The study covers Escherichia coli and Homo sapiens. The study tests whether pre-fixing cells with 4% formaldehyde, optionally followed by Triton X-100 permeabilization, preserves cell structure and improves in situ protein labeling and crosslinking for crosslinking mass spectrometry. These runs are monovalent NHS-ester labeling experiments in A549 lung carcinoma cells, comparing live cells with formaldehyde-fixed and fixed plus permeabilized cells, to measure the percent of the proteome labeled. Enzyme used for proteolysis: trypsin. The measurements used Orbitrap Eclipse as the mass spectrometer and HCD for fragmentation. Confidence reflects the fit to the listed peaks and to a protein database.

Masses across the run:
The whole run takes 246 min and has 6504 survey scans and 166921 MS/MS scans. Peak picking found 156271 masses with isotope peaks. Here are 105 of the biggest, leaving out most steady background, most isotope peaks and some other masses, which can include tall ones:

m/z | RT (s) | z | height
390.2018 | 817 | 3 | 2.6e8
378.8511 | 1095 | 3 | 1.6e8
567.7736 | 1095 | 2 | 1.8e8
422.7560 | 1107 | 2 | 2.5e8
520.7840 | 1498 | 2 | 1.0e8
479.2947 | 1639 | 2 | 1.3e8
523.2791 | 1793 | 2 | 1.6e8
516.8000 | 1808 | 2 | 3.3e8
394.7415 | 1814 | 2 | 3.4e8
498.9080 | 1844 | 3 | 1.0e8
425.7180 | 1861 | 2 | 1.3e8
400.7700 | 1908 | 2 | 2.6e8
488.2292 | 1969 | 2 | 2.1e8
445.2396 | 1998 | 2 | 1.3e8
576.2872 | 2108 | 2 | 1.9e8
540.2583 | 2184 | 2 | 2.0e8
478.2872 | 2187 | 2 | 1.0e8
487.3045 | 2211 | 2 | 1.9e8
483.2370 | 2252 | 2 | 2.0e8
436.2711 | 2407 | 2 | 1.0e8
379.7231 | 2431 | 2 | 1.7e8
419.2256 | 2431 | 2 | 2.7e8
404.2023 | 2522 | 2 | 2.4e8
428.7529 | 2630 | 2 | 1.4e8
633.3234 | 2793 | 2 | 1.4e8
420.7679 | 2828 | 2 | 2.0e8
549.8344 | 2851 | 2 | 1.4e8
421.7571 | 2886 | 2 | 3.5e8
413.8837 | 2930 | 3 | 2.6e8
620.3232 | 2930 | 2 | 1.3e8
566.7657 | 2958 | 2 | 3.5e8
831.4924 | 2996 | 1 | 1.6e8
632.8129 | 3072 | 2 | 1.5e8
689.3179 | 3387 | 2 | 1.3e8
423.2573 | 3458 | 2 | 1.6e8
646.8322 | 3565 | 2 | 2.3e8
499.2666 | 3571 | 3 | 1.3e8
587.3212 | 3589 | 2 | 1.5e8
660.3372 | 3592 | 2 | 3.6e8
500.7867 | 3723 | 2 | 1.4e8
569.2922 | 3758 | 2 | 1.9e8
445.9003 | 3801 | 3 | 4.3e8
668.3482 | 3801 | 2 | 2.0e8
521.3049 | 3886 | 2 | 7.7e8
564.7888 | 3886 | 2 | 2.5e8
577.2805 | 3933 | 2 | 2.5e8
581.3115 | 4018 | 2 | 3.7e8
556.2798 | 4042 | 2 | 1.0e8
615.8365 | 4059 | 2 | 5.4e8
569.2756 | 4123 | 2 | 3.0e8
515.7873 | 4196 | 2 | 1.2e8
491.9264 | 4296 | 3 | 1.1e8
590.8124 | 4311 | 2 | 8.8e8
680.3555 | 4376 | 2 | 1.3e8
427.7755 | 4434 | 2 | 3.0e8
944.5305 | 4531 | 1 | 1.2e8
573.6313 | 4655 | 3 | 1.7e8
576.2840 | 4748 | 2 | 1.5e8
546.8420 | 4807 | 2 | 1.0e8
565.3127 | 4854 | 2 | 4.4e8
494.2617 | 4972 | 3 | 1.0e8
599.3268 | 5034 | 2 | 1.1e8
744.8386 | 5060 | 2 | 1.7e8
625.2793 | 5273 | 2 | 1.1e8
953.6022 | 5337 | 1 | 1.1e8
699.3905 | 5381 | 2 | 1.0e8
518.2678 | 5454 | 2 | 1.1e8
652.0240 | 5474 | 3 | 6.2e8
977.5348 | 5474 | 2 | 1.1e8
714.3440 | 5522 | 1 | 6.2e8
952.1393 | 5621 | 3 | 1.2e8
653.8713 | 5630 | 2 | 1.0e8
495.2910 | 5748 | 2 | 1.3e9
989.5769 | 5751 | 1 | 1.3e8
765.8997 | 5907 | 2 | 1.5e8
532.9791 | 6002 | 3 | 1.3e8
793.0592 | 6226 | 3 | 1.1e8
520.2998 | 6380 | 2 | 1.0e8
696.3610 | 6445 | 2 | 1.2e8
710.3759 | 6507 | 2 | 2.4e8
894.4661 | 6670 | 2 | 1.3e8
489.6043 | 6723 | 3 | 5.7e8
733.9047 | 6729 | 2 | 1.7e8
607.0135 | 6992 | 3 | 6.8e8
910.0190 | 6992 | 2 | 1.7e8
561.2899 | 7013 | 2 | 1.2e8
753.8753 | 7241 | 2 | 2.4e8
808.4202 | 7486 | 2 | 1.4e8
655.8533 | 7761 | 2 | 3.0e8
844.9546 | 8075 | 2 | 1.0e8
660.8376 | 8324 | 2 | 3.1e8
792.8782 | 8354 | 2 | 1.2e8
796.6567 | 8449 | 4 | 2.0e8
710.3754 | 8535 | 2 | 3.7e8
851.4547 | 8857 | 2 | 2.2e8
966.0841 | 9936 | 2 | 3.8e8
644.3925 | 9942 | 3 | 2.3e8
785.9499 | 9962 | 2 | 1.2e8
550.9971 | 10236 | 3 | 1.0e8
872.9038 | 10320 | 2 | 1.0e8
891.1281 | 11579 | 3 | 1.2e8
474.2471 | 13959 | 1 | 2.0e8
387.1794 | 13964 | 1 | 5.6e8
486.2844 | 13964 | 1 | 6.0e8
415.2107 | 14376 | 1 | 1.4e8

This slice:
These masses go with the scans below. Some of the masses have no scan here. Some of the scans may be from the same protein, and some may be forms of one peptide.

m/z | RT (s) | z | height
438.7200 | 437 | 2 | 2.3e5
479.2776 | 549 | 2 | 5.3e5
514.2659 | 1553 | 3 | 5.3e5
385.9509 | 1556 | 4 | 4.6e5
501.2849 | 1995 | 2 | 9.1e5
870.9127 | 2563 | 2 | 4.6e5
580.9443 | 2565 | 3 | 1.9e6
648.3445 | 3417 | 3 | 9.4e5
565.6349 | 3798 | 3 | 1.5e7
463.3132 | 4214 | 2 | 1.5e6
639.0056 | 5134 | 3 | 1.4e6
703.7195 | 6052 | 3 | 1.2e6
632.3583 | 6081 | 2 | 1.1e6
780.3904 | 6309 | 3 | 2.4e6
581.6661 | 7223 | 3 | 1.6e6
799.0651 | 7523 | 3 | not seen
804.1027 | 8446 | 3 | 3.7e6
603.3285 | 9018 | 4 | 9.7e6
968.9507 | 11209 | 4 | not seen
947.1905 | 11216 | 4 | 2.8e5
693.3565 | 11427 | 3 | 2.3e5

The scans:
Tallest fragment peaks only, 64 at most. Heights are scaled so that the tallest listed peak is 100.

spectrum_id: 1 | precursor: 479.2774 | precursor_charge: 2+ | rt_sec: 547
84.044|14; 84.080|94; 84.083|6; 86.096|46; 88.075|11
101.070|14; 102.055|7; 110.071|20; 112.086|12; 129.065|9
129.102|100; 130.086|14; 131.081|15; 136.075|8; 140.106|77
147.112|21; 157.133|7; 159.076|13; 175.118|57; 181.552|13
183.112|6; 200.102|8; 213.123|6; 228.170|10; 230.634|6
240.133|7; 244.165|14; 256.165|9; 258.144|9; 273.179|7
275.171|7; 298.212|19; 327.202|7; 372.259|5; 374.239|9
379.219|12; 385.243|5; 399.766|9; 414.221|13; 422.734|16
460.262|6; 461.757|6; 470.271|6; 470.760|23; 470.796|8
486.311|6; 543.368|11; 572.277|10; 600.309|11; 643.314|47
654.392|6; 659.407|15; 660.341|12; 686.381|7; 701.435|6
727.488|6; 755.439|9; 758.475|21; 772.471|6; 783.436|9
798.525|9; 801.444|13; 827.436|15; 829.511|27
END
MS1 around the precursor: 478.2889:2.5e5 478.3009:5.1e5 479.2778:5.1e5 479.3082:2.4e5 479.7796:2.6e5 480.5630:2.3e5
Peak assignments: 175.12 y1 +R | 460.26 y3 +RE | 660.34 y5 +AE | 422.73 y7++ +IA | 298.21 b3 +LIA | 654.39 b6 +AER | 783.44 b7 +E | 572.28 y4-NH3 | 643.31 y5-NH3 | 827.44 y7-NH3 | 414.22 y7-NH3++ | 755.44 a7 | 470.27 precursor-H2O++ | 470.76 precursor-NH3++ | 256.17 internal-IAA | 84.04 imm. E-H2O | 86.10 imm. L/I | 102.06 imm. E | 112.09 imm. R-NH3
Sequences that fit:
#1 LIAAERER: 95%
Protein: E3 ubiquitin-protein ligase CHIP (STUB1, Q9UNE7)

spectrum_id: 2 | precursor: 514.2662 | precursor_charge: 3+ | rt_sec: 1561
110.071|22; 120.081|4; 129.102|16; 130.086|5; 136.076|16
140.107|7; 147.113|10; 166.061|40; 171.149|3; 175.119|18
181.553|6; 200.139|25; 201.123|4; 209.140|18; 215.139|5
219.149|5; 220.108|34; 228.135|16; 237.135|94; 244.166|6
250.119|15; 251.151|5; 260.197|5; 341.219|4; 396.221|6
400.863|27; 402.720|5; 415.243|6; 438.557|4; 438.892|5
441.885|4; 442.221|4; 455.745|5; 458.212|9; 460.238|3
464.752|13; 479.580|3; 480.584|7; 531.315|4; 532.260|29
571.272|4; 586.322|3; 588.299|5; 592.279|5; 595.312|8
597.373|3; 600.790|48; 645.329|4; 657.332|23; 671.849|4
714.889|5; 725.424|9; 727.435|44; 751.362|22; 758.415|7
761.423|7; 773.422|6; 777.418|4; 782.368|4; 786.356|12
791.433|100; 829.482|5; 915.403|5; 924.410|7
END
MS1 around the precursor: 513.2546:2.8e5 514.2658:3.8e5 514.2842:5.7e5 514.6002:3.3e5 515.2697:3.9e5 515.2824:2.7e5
Peak assignments: 175.12 y1 +R | 402.72 y7++ | 460.24 y8++ +D | 532.26 y10++ +GS | 600.79 y11++ +H | 400.86 y11+++ | 657.33 y12++ +I | 438.56 y12+++ | 228.14 b2 +NL | 341.22 b3 +I | 592.28 y11-NH3++ | 200.14 a2 | 110.07 imm. H | 438.89 y12+++ 13C
Sequences that fit:
#1 NLIHGSDSVESARR: 90%
Protein: Nucleoside diphosphate kinase 3 (NME3, Q13232)

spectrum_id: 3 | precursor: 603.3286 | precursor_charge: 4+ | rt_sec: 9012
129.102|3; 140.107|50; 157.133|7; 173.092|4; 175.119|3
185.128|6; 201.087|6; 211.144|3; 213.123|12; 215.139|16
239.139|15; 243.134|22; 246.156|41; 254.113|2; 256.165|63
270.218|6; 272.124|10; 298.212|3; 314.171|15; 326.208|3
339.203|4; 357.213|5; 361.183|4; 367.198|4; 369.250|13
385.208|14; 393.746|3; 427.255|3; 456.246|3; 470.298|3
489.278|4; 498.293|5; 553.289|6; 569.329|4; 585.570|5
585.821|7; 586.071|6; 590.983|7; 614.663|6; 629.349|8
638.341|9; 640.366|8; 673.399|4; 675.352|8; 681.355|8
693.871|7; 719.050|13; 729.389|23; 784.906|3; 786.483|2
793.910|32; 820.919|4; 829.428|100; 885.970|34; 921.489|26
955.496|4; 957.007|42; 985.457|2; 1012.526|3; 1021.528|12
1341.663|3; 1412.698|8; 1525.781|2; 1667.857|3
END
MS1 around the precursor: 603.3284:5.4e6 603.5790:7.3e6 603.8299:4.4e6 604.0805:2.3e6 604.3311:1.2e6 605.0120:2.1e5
Peak assignments: 175.12 y1 +R | 246.16 y2 +A | 921.49 y16++ | 614.66 y16+++ | 957.01 y17++ +A | 638.34 y17+++ | 1021.53 y18++ +E | 681.36 y18+++ | 585.57 y20++++ +LK[Propionyl] | 185.13 b2 +AL | 369.25 b3 +K[Propionyl] | 498.29 b4 +E | 569.33 b5 +A | 1012.53 y18-H2O++ | 157.13 a2 | 470.30 a4 | 367.20 internal-K[Propionyl]EA-H2O | 385.21 internal-K[Propionyl]EA | 427.26 internal-LK[Propionyl]E | 585.82 y20++++ 13C | 586.07 y20++++ 13C2
Sequences that fit:
#1 ALK[Propionyl]EANGYVLFGKPM[Oxidation]VVQFAR: 40%
Protein: RNA-binding region-containing protein 3 (RNPC3, Q96LT9), if the peptide is right

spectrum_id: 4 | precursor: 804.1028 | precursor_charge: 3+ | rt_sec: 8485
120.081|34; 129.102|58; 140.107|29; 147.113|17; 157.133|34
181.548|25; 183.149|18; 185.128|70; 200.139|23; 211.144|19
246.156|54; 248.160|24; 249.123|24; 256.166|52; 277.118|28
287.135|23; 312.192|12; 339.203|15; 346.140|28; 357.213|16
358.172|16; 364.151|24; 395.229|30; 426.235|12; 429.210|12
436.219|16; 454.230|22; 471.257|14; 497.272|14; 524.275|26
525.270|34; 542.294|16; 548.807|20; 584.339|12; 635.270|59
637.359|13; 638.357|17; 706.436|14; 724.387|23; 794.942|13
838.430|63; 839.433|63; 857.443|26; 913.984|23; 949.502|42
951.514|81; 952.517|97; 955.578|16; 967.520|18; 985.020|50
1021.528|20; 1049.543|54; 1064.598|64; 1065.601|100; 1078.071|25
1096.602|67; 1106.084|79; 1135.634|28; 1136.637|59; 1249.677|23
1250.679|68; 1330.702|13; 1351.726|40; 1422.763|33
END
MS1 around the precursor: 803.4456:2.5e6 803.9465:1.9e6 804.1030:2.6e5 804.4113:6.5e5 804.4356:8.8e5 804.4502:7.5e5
Peak assignments: none
Sequences that fit: unidentified

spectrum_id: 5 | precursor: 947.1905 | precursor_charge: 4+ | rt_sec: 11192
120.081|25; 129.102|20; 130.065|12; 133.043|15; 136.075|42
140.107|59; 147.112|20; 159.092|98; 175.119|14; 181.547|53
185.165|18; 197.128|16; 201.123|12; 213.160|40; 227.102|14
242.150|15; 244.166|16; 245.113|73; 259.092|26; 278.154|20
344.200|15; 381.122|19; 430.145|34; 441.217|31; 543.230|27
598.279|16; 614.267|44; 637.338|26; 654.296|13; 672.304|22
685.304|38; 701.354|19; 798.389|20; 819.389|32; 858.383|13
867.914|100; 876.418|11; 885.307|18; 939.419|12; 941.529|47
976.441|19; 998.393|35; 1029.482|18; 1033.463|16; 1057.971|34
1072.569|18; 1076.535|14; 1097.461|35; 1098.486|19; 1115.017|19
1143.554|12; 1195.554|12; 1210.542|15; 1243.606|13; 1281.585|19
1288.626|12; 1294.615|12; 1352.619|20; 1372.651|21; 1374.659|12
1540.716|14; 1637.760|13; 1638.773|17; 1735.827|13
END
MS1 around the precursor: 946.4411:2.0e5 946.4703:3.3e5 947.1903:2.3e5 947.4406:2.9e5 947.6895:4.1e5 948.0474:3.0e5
Peak assignments: 147.11 y1 +K | 278.15 y2 +M | 441.22 y3 +Y | 637.34 y5 +PV | 1540.72 y12 | 1637.76 y13 +P | 819.39 y13++ | 867.91 y14++ +P | 976.44 y16++ +GC[Carbamidomethyl] | 1057.97 y17++ +Y | 213.16 b2 +VL | 344.20 b3 +M | 701.35 b6 +VEE | 1243.61 b11 | 1372.65 b12 +E | 129.10 y1-H2O | 939.42 y15-NH3++ | 185.17 a2 | 381.12 internal-YGC[Carbamidomethyl] | 672.30 internal-PSMNLE | 120.08 imm. F | 133.04 imm. C(cam) | 136.08 imm. Y | 159.09 imm. W | 1638.77 y13 13C
Sequences that fit:
#1 VLMVEEPSMNLEWLYGC[Carbamidomethyl]PPPYHTFEEPVYMK: 99%
Protein: Cytochrome c oxidase subunit 1 (MT-CO1, P00395)

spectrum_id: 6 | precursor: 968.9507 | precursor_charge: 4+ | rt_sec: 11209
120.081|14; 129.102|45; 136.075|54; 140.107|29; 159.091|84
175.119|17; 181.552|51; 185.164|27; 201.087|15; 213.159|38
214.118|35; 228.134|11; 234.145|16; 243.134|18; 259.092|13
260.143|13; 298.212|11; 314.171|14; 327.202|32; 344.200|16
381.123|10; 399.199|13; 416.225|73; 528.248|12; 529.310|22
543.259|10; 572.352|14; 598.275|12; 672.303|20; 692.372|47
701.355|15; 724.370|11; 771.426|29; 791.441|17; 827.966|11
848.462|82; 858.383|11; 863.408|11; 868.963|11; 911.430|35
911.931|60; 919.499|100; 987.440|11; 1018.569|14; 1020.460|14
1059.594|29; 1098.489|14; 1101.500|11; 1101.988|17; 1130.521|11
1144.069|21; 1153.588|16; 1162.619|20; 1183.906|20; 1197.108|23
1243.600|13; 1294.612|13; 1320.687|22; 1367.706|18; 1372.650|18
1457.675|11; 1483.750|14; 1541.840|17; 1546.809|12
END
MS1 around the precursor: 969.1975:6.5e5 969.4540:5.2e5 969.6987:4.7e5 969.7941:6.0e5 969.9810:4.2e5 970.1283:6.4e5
Against scan 5, this peptide measures about 87.04 Da heavier. The peaks in common include that scan's b2, b3, b6, b11 and b12. Shifted by that mass, divided by the ion's charge: scan 5's y3 to 528.25 (y4 here), y5 to 724.37 (y6 here), y14++ to 911.43 (y15++ here).
Peak assignments: 234.15 y2 +KS | 528.25 y4 +YM | 724.37 y6 +PV | 543.26 y13+++ | 911.43 y15++ +PP | 213.16 b2 +VL | 344.20 b3 +M | 701.36 b6 +VEE | 1130.52 b10 | 1243.60 b11 +L | 1372.65 b12 +E | 185.16 a2 | 381.12 internal-YGC[Carbamidomethyl] | 672.30 internal-PSMNLE | 120.08 imm. F | 136.08 imm. Y | 159.09 imm. W | 911.93 y15++ 13C
Sequences that fit:
#1 VLMVEEPSMNLEWLYGC[Carbamidomethyl]PPPYHTFEEPVYMKS: 90%
Protein: Cytochrome c oxidase subunit 1 (MT-CO1, P00395)
Likely co-fragmented peptide: EALEAESAWC[Carbamidomethyl]YLYGTGSVAGVYLPGSR (3+, m/z 969.46): 175.12 y1 | 201.09 b2 | 314.17 b3 | 416.23 y4 | 529.31 y5 | 692.37 y6 | 791.44 y7 | 848.46 y8 | 919.50 y9 | 987.44 b9 | 1018.57 y10 | 1162.62 y12 | 1320.69 y14 | 1483.75 y15

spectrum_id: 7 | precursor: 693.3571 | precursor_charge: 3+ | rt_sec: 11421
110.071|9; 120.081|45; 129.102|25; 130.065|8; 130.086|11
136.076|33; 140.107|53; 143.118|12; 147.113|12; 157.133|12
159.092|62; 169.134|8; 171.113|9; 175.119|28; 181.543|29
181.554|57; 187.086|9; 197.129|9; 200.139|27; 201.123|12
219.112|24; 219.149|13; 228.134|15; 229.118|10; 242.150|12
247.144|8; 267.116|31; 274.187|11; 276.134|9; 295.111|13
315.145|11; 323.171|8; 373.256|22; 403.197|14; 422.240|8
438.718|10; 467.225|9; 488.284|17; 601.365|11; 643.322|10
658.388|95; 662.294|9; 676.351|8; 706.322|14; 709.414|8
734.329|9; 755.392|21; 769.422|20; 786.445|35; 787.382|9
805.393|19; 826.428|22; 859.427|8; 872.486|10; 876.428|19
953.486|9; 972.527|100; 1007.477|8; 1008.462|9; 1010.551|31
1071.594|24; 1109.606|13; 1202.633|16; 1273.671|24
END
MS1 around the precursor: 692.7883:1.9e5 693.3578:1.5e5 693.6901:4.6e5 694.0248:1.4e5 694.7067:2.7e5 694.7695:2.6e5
Peak assignments: 175.12 y1 +R | 274.19 y2 +V | 373.26 y3 +V | 488.28 y4 +D | 601.37 y5 +L | 658.39 y6 +G | 786.45 y7 +Q | 972.53 y8 +W | 1071.59 y9 +V | 1202.63 y10 +M | 1273.67 y11 +A | 295.11 b2 +YM | 706.32 b7 | 805.39 b8 +V | 876.43 b9 +A | 1007.48 b10 +M | 769.42 y7-NH3 | 787.38 b8-H2O | 267.12 a2 | 143.12 internal-VA-CO | 169.13 internal-PV-CO | 171.11 internal-VA | 197.13 internal-PV | 201.12 internal-LD-CO | 229.12 internal-LD | 315.15 internal-WQ | 136.08 imm. Y | 159.09 imm. W
Sequences that fit:
#1 YMASGPVVAMVWQGLDVVR: 99%
Protein: Nucleoside diphosphate kinase 3 (NME3, Q13232)

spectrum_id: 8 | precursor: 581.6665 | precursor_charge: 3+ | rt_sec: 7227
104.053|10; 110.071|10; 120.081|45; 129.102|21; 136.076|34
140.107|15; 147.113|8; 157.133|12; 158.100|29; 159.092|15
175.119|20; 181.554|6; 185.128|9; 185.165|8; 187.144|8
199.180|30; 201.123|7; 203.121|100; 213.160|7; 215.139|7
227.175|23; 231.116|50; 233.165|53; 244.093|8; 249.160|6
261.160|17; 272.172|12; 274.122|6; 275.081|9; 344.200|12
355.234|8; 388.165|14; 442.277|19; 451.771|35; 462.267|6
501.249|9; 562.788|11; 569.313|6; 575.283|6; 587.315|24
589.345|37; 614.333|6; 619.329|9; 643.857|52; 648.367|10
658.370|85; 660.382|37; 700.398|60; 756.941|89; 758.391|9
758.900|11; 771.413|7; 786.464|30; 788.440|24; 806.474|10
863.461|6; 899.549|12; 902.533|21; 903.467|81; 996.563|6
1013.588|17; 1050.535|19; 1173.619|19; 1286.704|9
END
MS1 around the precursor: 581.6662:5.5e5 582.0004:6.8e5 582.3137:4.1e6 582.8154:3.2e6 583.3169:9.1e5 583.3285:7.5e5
Peak assignments: 175.12 y1 +R | 658.37 y5 | 786.46 y6 +K | 899.55 y7 +L | 1013.59 y8 +N | 1173.62 y9 +C[Carbamidomethyl] | 587.32 y9++ | 1286.70 y10 +L | 643.86 y10++ | 700.40 y11++ +L | 756.94 y12++ +I | 806.47 y13++ +V | 231.12 b2 +MV | 344.20 b3 +I | 996.56 y8-NH3 | 203.12 a2 | 185.17 internal-VI-CO | 199.18 internal-IL-CO | 213.16 internal-VI | 227.18 internal-IL | 274.12 internal-LC[Carbamidomethyl] | 275.08 internal-C[Carbamidomethyl]N | 388.17 internal-LC[Carbamidomethyl]N | 501.25 internal-LLC[Carbamidomethyl]N | 104.05 imm. M
Sequences that fit:
#1 MVILLC[Carbamidomethyl]NLKPAK[Propionyl]MR: 80%
Protein: Aminoacyl tRNA synthase complex-interacting multifunctional protein 1 (AIMP1, Q12904), if the peptide is right

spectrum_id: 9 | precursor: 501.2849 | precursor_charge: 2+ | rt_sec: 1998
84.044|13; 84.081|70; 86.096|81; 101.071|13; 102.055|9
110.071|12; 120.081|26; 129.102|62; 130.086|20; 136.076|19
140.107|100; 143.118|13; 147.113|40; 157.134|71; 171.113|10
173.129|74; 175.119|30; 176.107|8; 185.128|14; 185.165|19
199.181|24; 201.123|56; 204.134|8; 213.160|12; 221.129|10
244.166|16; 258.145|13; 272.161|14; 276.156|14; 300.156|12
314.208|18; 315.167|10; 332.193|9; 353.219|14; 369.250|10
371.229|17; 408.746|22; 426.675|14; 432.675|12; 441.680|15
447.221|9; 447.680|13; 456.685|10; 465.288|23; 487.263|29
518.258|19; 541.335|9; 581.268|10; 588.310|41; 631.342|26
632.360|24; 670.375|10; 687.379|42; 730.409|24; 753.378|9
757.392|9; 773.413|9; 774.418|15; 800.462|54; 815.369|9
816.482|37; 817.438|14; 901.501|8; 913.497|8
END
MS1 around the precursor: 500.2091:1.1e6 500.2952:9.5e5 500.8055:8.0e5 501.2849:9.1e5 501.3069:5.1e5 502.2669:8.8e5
Peak assignments: 147.11 y1 +K | 204.13 y2 +G | 332.19 y3 +Q | 447.22 y4 +D | 518.26 y5 +A | 631.34 y6 +L | 730.41 y7 +V | 817.44 y8 +S | 272.16 b2 +K[Propionyl]S | 371.23 b3 +V | 670.38 b6 +LAD | 129.10 y1-H2O | 130.09 y1-NH3 | 315.17 y3-NH3 | 353.22 b3-H2O | 157.13 a1 | 244.17 a2 | 300.16 internal-LAD | 84.04 imm. Q-NH3 | 84.08 imm. K-NH3 | 86.10 imm. L/I | 101.07 imm. Q
Sequences that fit:
#1 K[Propionyl]SVLADQGK: 75%
#2 [Propionyl]-KSVLADQGK: 10%
These differ only in where the modification sits.
Protein: Bcl-2-associated transcription factor 1 (BCLAF1, Q9NYF8)

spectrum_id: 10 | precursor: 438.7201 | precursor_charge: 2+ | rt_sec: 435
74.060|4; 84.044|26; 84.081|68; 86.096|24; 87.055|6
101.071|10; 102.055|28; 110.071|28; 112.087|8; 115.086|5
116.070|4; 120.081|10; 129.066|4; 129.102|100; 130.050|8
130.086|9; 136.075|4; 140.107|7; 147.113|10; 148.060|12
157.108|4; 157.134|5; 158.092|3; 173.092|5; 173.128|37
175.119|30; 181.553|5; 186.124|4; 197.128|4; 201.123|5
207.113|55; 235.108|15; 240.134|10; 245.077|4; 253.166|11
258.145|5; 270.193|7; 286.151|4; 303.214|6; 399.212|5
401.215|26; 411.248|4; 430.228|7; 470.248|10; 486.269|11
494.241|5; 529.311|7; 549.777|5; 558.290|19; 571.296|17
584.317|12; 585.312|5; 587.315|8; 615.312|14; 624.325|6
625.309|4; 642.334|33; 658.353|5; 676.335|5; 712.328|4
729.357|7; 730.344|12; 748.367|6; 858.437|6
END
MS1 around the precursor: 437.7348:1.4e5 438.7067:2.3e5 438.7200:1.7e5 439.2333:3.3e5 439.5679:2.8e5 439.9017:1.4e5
Peak assignments: 175.12 y1 +R | 399.21 y3 +SH | 470.25 y4 +A | 571.30 y5 +T | 286.15 y5++ | 642.33 y6 +A | 235.11 b2 +SF | 157.11 y1-H2O | 158.09 y1-NH3 | 624.33 y6-H2O | 625.31 y6-NH3 | 207.11 a2 | 74.06 imm. T | 110.07 imm. H | 112.09 imm. R-NH3 | 120.08 imm. F
Sequences that fit:
#1 SFATASHR: 99%
Protein: Bcl-2-associated transcription factor 1 (BCLAF1, Q9NYF8)
Likely co-fragmented peptide: TVKEEAEKPER (3+, m/z 439.23): 201.12 b2 | 401.22 y3 | 529.31 y4 | 658.35 y5 | 858.44 y7

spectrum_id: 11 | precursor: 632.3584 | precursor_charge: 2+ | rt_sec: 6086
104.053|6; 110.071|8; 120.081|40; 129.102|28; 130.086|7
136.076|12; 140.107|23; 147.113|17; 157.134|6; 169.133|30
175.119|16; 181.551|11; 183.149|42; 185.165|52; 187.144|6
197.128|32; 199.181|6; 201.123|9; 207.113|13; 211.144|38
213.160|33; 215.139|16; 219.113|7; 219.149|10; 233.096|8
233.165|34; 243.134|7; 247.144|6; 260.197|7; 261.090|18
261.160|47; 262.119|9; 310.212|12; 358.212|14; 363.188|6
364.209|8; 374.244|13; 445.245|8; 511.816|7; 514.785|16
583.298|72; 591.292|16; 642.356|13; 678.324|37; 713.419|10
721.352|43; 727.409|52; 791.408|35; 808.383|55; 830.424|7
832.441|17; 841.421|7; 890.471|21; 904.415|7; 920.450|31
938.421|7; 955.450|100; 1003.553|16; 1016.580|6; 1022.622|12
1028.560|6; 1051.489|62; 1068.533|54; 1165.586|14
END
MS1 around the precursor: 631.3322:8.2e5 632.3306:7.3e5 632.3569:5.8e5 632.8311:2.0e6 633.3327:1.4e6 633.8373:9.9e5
Peak assignments: 147.11 y1 +K | 260.20 y2 +L | 727.41 y7 | 364.21 y7++ | 890.47 y8 +Y | 1003.55 y9 +L | 261.16 b2 +IF | 374.24 b3 +L | 129.10 y1-H2O | 130.09 y1-NH3 | 233.17 a2 | 120.08 imm. F | 136.08 imm. Y
Sequences that fit:
#1 IFLYPNAGQLK: 99%
Protein: Mitochondrial intermediate peptidase (MIPEP, Q99797)
Likely co-fragmented peptide: VPLFSPNFSEK (2+, m/z 632.83): 197.13 b2 | 310.21 b3 | 363.19 y3 | 721.35 y6 | 808.38 y7 | 955.45 y8 | 1068.53 y9 | 1165.59 y10

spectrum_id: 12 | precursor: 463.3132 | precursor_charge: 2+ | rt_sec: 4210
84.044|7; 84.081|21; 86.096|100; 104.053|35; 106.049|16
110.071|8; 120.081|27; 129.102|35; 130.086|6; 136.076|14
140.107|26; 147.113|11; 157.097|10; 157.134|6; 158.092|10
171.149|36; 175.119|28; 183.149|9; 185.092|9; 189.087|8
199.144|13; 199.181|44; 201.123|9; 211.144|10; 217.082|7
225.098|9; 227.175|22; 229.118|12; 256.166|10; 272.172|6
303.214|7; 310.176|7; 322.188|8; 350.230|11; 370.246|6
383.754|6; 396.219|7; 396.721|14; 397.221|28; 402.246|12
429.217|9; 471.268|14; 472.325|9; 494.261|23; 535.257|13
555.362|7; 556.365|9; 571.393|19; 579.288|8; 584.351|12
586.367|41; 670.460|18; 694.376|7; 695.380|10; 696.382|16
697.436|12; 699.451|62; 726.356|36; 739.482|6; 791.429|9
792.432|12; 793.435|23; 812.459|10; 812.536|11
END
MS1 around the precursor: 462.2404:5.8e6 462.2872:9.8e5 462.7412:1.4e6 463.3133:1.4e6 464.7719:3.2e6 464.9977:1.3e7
Peak assignments: 175.12 y1 +R | 571.39 y4 +LVK[Propionyl] | 812.54 y6 +K[Propionyl]G | 158.09 y1-NH3 | 86.10 imm. L/I
Sequences that fit:
#1 LK[Propionyl]GLVK[Propionyl]R: 40%
Protein: Bifunctional protein Aas (aas, Q8X6J8, Escherichia coli), if the peptide is right

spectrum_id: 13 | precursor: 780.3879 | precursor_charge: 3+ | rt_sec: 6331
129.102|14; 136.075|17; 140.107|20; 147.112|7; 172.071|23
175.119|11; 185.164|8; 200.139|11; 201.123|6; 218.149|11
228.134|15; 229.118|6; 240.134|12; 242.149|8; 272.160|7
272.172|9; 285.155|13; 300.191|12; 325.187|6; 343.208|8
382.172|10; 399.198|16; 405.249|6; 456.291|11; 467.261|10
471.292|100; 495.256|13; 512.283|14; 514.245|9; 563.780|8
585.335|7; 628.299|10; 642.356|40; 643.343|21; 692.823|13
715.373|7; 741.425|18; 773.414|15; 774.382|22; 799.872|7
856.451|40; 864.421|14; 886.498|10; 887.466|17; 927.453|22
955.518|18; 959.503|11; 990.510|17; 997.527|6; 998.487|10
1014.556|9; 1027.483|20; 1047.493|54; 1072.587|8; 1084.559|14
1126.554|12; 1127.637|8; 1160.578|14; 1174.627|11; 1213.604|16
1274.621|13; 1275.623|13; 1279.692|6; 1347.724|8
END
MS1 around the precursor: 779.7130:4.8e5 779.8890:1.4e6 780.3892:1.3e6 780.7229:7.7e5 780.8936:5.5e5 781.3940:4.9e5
Peak assignments: 175.12 y1 +R | 272.17 y2 +P | 343.21 y3 +A | 456.29 y4 +I | 585.34 y5 +E | 642.36 y6 +G | 741.43 y7 +V | 856.45 y8 +D | 955.52 y9 +V | 1084.56 y10 +E | 1213.60 y11 +E | 864.42 b8 | 1027.48 b9 +Y | 514.25 b9++ | 1126.55 b10 +V | 563.78 b10++ | 628.30 b11++ +E | 692.82 b12++ +E | 799.87 b14++ +VD | 774.38 precursor-H2O+++ | 136.08 imm. Y
Sequences that fit:
#1 KHPDADSLYVEEVDVGEIAPR: 99%
Protein: Aminoacyl tRNA synthase complex-interacting multifunctional protein 1 (AIMP1, Q12904)
Likely co-fragmented peptide: GNINIC[Carbamidomethyl]LMGDPGVAK (2+, m/z 779.89): 147.11 y1 | 172.07 b2 | 218.15 y2 | 285.16 b3 | 399.20 b4 | 471.29 y5 | 512.28 b5 | 643.34 y7 | 887.47 y9 | 1047.49 y10 | 1160.58 y11 | 1274.62 y12

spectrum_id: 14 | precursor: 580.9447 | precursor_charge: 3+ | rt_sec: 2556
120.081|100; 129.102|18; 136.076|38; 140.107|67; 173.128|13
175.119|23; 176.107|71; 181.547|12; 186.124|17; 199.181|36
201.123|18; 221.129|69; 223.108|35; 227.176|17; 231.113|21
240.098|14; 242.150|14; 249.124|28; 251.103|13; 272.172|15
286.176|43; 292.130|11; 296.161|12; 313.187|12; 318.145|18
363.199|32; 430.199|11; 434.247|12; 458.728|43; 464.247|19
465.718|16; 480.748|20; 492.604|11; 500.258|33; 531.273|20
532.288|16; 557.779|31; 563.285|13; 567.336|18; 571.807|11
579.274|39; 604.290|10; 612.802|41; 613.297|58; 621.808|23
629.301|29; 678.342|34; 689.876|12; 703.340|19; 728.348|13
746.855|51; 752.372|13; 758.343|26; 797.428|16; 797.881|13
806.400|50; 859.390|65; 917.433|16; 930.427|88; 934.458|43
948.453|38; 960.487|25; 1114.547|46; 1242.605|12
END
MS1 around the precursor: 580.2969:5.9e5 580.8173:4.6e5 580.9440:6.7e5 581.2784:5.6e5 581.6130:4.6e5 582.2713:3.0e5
Peak assignments: 175.12 y1 +R | 363.20 y3 +ST | 500.26 y4 +H | 629.30 y5 +E | 758.34 y6 +E | 859.39 y7 +T | 430.20 y7++ | 930.43 y8 +A | 465.72 y8++ | 1114.55 y9 +K[Propionyl] | 557.78 y9++ | 1242.61 y10 +Q | 621.81 y10++ | 703.34 y11++ +Y | 746.86 y12++ +S | 249.12 b2 +FT | 612.80 y10-H2O++ | 613.30 y10-NH3++ | 231.11 b2-H2O | 318.15 b3-H2O | 221.13 a2 | 223.11 internal-SY-CO | 251.10 internal-SY | 292.13 internal-YQ | 313.19 internal-QK[Propionyl] | 563.29 internal-SYQK[Propionyl] | 120.08 imm. F | 136.08 imm. Y
Sequences that fit:
#1 FTSYQK[Propionyl]ATEEHSTR: 90%
Protein: Bcl-2-associated transcription factor 1 (BCLAF1, Q9NYF8)

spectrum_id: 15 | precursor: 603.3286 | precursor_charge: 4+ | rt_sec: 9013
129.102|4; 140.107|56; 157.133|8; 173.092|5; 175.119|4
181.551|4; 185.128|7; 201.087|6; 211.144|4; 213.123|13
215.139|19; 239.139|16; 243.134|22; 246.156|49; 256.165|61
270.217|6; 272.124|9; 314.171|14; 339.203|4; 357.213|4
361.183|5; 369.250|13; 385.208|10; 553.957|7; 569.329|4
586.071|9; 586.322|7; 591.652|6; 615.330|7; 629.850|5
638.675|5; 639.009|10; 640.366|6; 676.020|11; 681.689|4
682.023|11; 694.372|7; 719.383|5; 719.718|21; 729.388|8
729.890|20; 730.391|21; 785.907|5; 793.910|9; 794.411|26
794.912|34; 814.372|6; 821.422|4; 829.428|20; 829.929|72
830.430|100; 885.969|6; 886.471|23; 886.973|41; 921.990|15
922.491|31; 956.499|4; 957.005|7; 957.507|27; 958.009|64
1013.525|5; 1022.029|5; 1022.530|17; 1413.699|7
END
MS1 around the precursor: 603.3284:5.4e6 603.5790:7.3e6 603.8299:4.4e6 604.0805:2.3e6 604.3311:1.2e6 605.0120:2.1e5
Peak assignments: none
Sequences that fit: unassigned

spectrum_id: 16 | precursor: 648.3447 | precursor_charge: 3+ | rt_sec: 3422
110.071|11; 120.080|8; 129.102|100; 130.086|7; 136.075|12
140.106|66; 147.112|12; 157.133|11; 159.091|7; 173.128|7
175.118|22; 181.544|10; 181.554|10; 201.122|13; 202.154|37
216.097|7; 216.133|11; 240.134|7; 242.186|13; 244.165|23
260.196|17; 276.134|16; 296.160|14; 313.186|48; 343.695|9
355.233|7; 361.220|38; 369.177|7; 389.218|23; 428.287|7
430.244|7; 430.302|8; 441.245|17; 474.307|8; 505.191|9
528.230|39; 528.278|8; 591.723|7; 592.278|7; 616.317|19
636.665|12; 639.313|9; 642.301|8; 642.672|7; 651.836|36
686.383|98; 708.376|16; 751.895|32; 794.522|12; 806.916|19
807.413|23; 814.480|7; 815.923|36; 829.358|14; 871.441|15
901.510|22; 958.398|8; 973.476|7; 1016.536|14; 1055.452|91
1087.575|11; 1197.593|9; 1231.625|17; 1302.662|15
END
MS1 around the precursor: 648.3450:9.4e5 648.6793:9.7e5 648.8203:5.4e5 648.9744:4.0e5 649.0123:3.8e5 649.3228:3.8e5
Peak assignments: 175.12 y1 +R | 361.22 y3 +VS | 686.38 y6 +PID | 343.70 y6++ | 814.48 y7 +K | 901.51 y8 +S | 1016.54 y9 +D | 1087.58 y10 +A | 1231.63 y12 +GS | 616.32 y12++ | 1302.66 y13 +A | 651.84 y13++ | 708.38 y14++ +I | 751.90 y15++ +S | 815.92 y16++ +Q | 313.19 b2 +K[Propionyl]Q | 441.25 b3 +Q | 528.28 b4 +S | 806.92 y16-H2O++ | 807.41 y16-NH3++ | 871.44 y17-NH3++ | 296.16 b2-NH3 | 157.13 a1 | 642.67 precursor-NH3+++ | 173.13 internal-SI-CO | 201.12 internal-SI | 216.10 internal-QS | 216.13 internal-SK
Sequences that fit:
#1 K[Propionyl]QQSIAGSADSKPIDVSR: 90%
Protein: Aminoacyl tRNA synthase complex-interacting multifunctional protein 1 (AIMP1, Q12904)

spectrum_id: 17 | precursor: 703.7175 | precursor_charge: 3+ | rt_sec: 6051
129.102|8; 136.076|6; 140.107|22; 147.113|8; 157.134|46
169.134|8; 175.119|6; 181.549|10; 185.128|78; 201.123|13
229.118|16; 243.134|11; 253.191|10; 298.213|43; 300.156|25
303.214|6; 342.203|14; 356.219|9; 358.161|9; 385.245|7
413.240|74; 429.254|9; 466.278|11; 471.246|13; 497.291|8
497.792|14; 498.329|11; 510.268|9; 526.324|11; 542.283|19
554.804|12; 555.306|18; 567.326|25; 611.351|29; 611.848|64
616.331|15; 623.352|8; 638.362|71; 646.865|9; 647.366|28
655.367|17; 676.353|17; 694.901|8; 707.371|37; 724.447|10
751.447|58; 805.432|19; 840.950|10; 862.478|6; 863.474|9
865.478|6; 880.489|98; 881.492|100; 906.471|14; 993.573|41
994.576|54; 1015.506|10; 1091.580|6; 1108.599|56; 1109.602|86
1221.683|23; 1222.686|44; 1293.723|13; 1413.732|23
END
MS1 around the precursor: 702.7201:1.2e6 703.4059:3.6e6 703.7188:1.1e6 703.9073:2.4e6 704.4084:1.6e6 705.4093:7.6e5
Peak assignments: 147.11 y1 +K | 1413.73 y13 | 707.37 y13++ | 805.43 y15++ +PV | 840.95 y16++ +A | 906.47 y17++ +M | 298.21 b2 +LK[Propionyl] | 429.25 b3 +M | 129.10 y1-H2O
Sequences that fit:
#1 LK[Propionyl]MAPVPLDDSNRPASLTK: 40%
Protein: Bcl-2-associated transcription factor 1 (BCLAF1, Q9NYF8), if the peptide is right

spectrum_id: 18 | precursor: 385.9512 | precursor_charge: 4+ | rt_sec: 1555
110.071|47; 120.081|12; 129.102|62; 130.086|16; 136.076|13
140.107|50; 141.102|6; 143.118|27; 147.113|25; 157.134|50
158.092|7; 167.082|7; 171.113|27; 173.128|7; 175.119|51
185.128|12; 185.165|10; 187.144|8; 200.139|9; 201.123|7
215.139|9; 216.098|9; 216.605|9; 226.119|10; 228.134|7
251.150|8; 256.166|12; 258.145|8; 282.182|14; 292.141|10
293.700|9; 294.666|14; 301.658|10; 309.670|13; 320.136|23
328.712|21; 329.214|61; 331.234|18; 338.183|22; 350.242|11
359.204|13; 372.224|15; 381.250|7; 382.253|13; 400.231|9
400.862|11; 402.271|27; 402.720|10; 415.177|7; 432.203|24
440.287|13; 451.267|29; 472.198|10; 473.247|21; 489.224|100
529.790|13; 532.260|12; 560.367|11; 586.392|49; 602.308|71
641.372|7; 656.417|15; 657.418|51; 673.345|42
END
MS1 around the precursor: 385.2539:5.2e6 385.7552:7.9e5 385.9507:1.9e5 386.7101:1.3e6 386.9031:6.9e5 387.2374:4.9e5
Same neutral mass as scan 2, at another charge and at about the same time. The peaks in common include that scan's b2, y1, y7++, y10++ and y11+++.
Peak assignments: 175.12 y1 +R | 309.67 y5++ | 359.20 y6++ +V | 402.72 y7++ +S | 532.26 y10++ +GSD | 400.86 y11+++ +H | 228.13 b2 +NL | 158.09 y1-NH3 | 200.14 a2 | 110.07 imm. H
Sequences that fit:
#1 NLIHGSDSVESARR: 90%
Protein: Nucleoside diphosphate kinase 3 (NME3, Q13232)

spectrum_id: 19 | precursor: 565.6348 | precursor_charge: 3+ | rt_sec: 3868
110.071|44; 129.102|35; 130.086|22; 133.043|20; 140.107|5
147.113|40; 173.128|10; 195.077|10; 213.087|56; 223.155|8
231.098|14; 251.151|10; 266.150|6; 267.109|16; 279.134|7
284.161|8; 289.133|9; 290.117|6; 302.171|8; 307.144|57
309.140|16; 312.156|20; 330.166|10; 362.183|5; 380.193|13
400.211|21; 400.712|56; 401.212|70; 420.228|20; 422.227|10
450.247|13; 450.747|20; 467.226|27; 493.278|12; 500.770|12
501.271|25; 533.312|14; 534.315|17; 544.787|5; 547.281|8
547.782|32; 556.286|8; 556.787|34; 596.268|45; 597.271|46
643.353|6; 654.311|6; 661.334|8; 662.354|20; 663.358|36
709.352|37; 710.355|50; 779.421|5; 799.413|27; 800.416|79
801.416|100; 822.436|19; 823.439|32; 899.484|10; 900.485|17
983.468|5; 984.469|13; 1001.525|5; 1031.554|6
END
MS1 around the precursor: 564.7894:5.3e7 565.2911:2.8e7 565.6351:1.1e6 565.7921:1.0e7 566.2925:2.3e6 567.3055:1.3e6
Peak assignments: 147.11 y1 +K | 493.28 y4 +KSM | 900.49 b8 | 450.75 b8++ | 1001.53 b9 +T | 501.27 b9++ | 129.10 y1-H2O | 130.09 y1-NH3 | 709.35 y13-NH3++
Sequences that fit:
#1 LFGEVTRPTNSKSMK: 30%
Protein: Small ribosomal subunit protein mS33 (MRPS33, Q9Y291), if the peptide is right

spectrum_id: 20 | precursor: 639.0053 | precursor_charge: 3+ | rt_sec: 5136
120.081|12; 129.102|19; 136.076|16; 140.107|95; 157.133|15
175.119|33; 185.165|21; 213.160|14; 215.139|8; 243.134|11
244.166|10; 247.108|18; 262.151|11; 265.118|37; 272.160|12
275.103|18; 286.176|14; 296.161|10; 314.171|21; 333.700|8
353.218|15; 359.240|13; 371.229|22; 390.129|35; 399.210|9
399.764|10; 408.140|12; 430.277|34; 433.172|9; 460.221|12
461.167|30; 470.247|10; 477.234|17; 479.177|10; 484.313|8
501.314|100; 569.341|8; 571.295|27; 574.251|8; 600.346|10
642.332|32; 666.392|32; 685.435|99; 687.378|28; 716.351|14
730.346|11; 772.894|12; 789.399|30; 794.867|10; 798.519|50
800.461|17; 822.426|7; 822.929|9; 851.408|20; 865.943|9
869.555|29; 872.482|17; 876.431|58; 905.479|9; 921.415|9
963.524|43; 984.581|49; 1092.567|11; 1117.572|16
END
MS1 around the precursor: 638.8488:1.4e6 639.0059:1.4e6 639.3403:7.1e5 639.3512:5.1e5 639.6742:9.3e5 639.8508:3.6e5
Relative to scan 10, the neutral mass is about 1038.57 Da heavier. Shared peaks include that scan's y1, y3, y4, y5 and y6.
Peak assignments: 175.12 y1 +R | 399.21 y3 +SH | 470.25 y4 +A | 571.30 y5 +T | 642.33 y6 +A | 789.40 y7 +F | 876.43 y8 +S | 1117.57 y10 +GK[Propionyl] | 716.35 y13++ +ADQ | 772.89 y14++ +L | 822.43 y15++ +V | 865.94 y16++ +S | 272.16 b2 +K[Propionyl]S | 371.23 b3 +V | 484.31 b4 +L | 353.22 b3-H2O | 157.13 a1 | 244.17 a2 | 120.08 imm. F | 822.93 y15++ 13C
Sequences that fit:
#1 K[Propionyl]SVLADQGK[Propionyl]SFATASHR: 90%
Protein: Bcl-2-associated transcription factor 1 (BCLAF1, Q9NYF8)

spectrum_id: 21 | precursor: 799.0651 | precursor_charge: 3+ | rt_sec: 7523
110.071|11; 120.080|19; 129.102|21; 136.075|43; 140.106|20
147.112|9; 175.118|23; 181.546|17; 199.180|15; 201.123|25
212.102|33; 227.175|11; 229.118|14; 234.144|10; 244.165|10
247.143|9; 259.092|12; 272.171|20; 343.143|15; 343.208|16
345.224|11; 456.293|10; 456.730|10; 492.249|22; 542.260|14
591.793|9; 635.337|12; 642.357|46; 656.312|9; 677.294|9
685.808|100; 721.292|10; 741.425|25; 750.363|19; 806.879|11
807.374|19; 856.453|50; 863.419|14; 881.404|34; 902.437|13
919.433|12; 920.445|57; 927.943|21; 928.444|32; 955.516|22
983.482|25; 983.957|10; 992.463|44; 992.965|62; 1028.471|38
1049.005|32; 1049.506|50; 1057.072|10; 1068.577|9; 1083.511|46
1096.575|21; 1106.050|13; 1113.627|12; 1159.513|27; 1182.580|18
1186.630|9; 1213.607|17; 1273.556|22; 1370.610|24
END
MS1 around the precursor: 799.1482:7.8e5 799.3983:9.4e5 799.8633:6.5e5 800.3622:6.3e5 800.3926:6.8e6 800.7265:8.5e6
Relative to scan 13, the neutral mass is about 56.03 Da heavier. Shared peaks include scan 13's y2, y3, y4, y6, y7, y8, y9 and y11. Shifted by that mass, divided by the ion's charge: that scan's b8 to 920.45, b9 to 1083.51, b9++ to 542.26, b10 to 1182.58, b10++ to 591.79.
Peak assignments: 175.12 y1 +R | 272.17 y2 +P | 343.21 y3 +A | 456.29 y4 +I | 642.36 y6 +GE | 741.43 y7 +V | 856.45 y8 +D | 955.52 y9 +V | 1213.61 y11 +EE | 920.45 b8 | 1083.51 b9 +Y | 542.26 b9++ | 1182.58 b10 +V | 591.79 b10++ | 656.31 b11++ +E | 902.44 b8-H2O | 110.07 imm. H | 136.08 imm. Y
Sequences that fit:
#1 K[Propionyl]HPDADSLYVEEVDVGEIAPR: 65%
Protein: Aminoacyl tRNA synthase complex-interacting multifunctional protein 1 (AIMP1, Q12904), if the peptide is right

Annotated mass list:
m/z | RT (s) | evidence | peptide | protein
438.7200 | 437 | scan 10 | SFATASHR | BCLAF1
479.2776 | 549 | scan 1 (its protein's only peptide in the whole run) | LIAAERER | STUB1 (rests on one peptide)
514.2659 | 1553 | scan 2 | NLIHGSDSVESARR | NME3
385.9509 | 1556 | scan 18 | NLIHGSDSVESARR | NME3
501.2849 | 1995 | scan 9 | K[Propionyl]SVLADQGK (site uncertain) | BCLAF1
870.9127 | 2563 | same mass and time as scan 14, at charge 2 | FTSYQK[Propionyl]ATEEHSTR | BCLAF1
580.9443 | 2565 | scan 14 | FTSYQK[Propionyl]ATEEHSTR | BCLAF1
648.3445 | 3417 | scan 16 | K[Propionyl]QQSIAGSADSKPIDVSR | AIMP1
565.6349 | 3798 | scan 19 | LFGEVTRPTNSKSMK (only a guess) | MRPS33, if the peptide is right
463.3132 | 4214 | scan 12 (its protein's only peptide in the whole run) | LK[Propionyl]GLVK[Propionyl]R (only a guess) | aas, if the peptide is right (rests on one peptide)
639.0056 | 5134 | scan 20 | K[Propionyl]SVLADQGK[Propionyl]SFATASHR | BCLAF1
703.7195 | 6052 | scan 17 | LK[Propionyl]MAPVPLDDSNRPASLTK (only a guess) | BCLAF1, if the peptide is right
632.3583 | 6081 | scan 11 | IFLYPNAGQLK | MIPEP
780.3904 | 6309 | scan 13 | KHPDADSLYVEEVDVGEIAPR | AIMP1
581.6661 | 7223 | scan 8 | MVILLC[Carbamidomethyl]NLKPAK[Propionyl]MR (uncertain) | AIMP1, if the peptide is right
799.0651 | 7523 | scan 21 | K[Propionyl]HPDADSLYVEEVDVGEIAPR (uncertain) | AIMP1, if the peptide is right
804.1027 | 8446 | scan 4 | unknown | -
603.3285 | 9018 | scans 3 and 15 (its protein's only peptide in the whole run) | ALK[Propionyl]EANGYVLFGKPM[Oxidation]VVQFAR (only a guess) | RNPC3, if the peptide is right (rests on one peptide)
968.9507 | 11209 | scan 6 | VLMVEEPSMNLEWLYGC[Carbamidomethyl]PPPYHTFEEPVYMKS | MT-CO1
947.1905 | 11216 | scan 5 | VLMVEEPSMNLEWLYGC[Carbamidomethyl]PPPYHTFEEPVYMK | MT-CO1
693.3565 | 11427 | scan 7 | YMASGPVVAMVWQGLDVVR | NME3

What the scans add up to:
- Scans 2, 7 and 18: 2 peptides of Nucleoside diphosphate kinase 3 (NME3, Q13232). These scans cover residues 84-102 and 132-145 of its 169 residues.
- Scans 5 and 6: 2 peptides of Cytochrome c oxidase subunit 1 (MT-CO1, P00395). These scans cover residues 482-513 of its 513 residues.
- Scans 9, 10, 14 and 20: 4 peptides of Bcl-2-associated transcription factor 1 (BCLAF1, Q9NYF8). These scans cover residues 413-429 and 632-645 of its 920 residues. Scan 17 may belong here too.
- Scans 13 and 16: 2 peptides of Aminoacyl tRNA synthase complex-interacting multifunctional protein 1 (AIMP1, Q12904). These scans cover residues 137-154 and 167-187 of its 312 residues. Scans 8 and 21 may belong here too.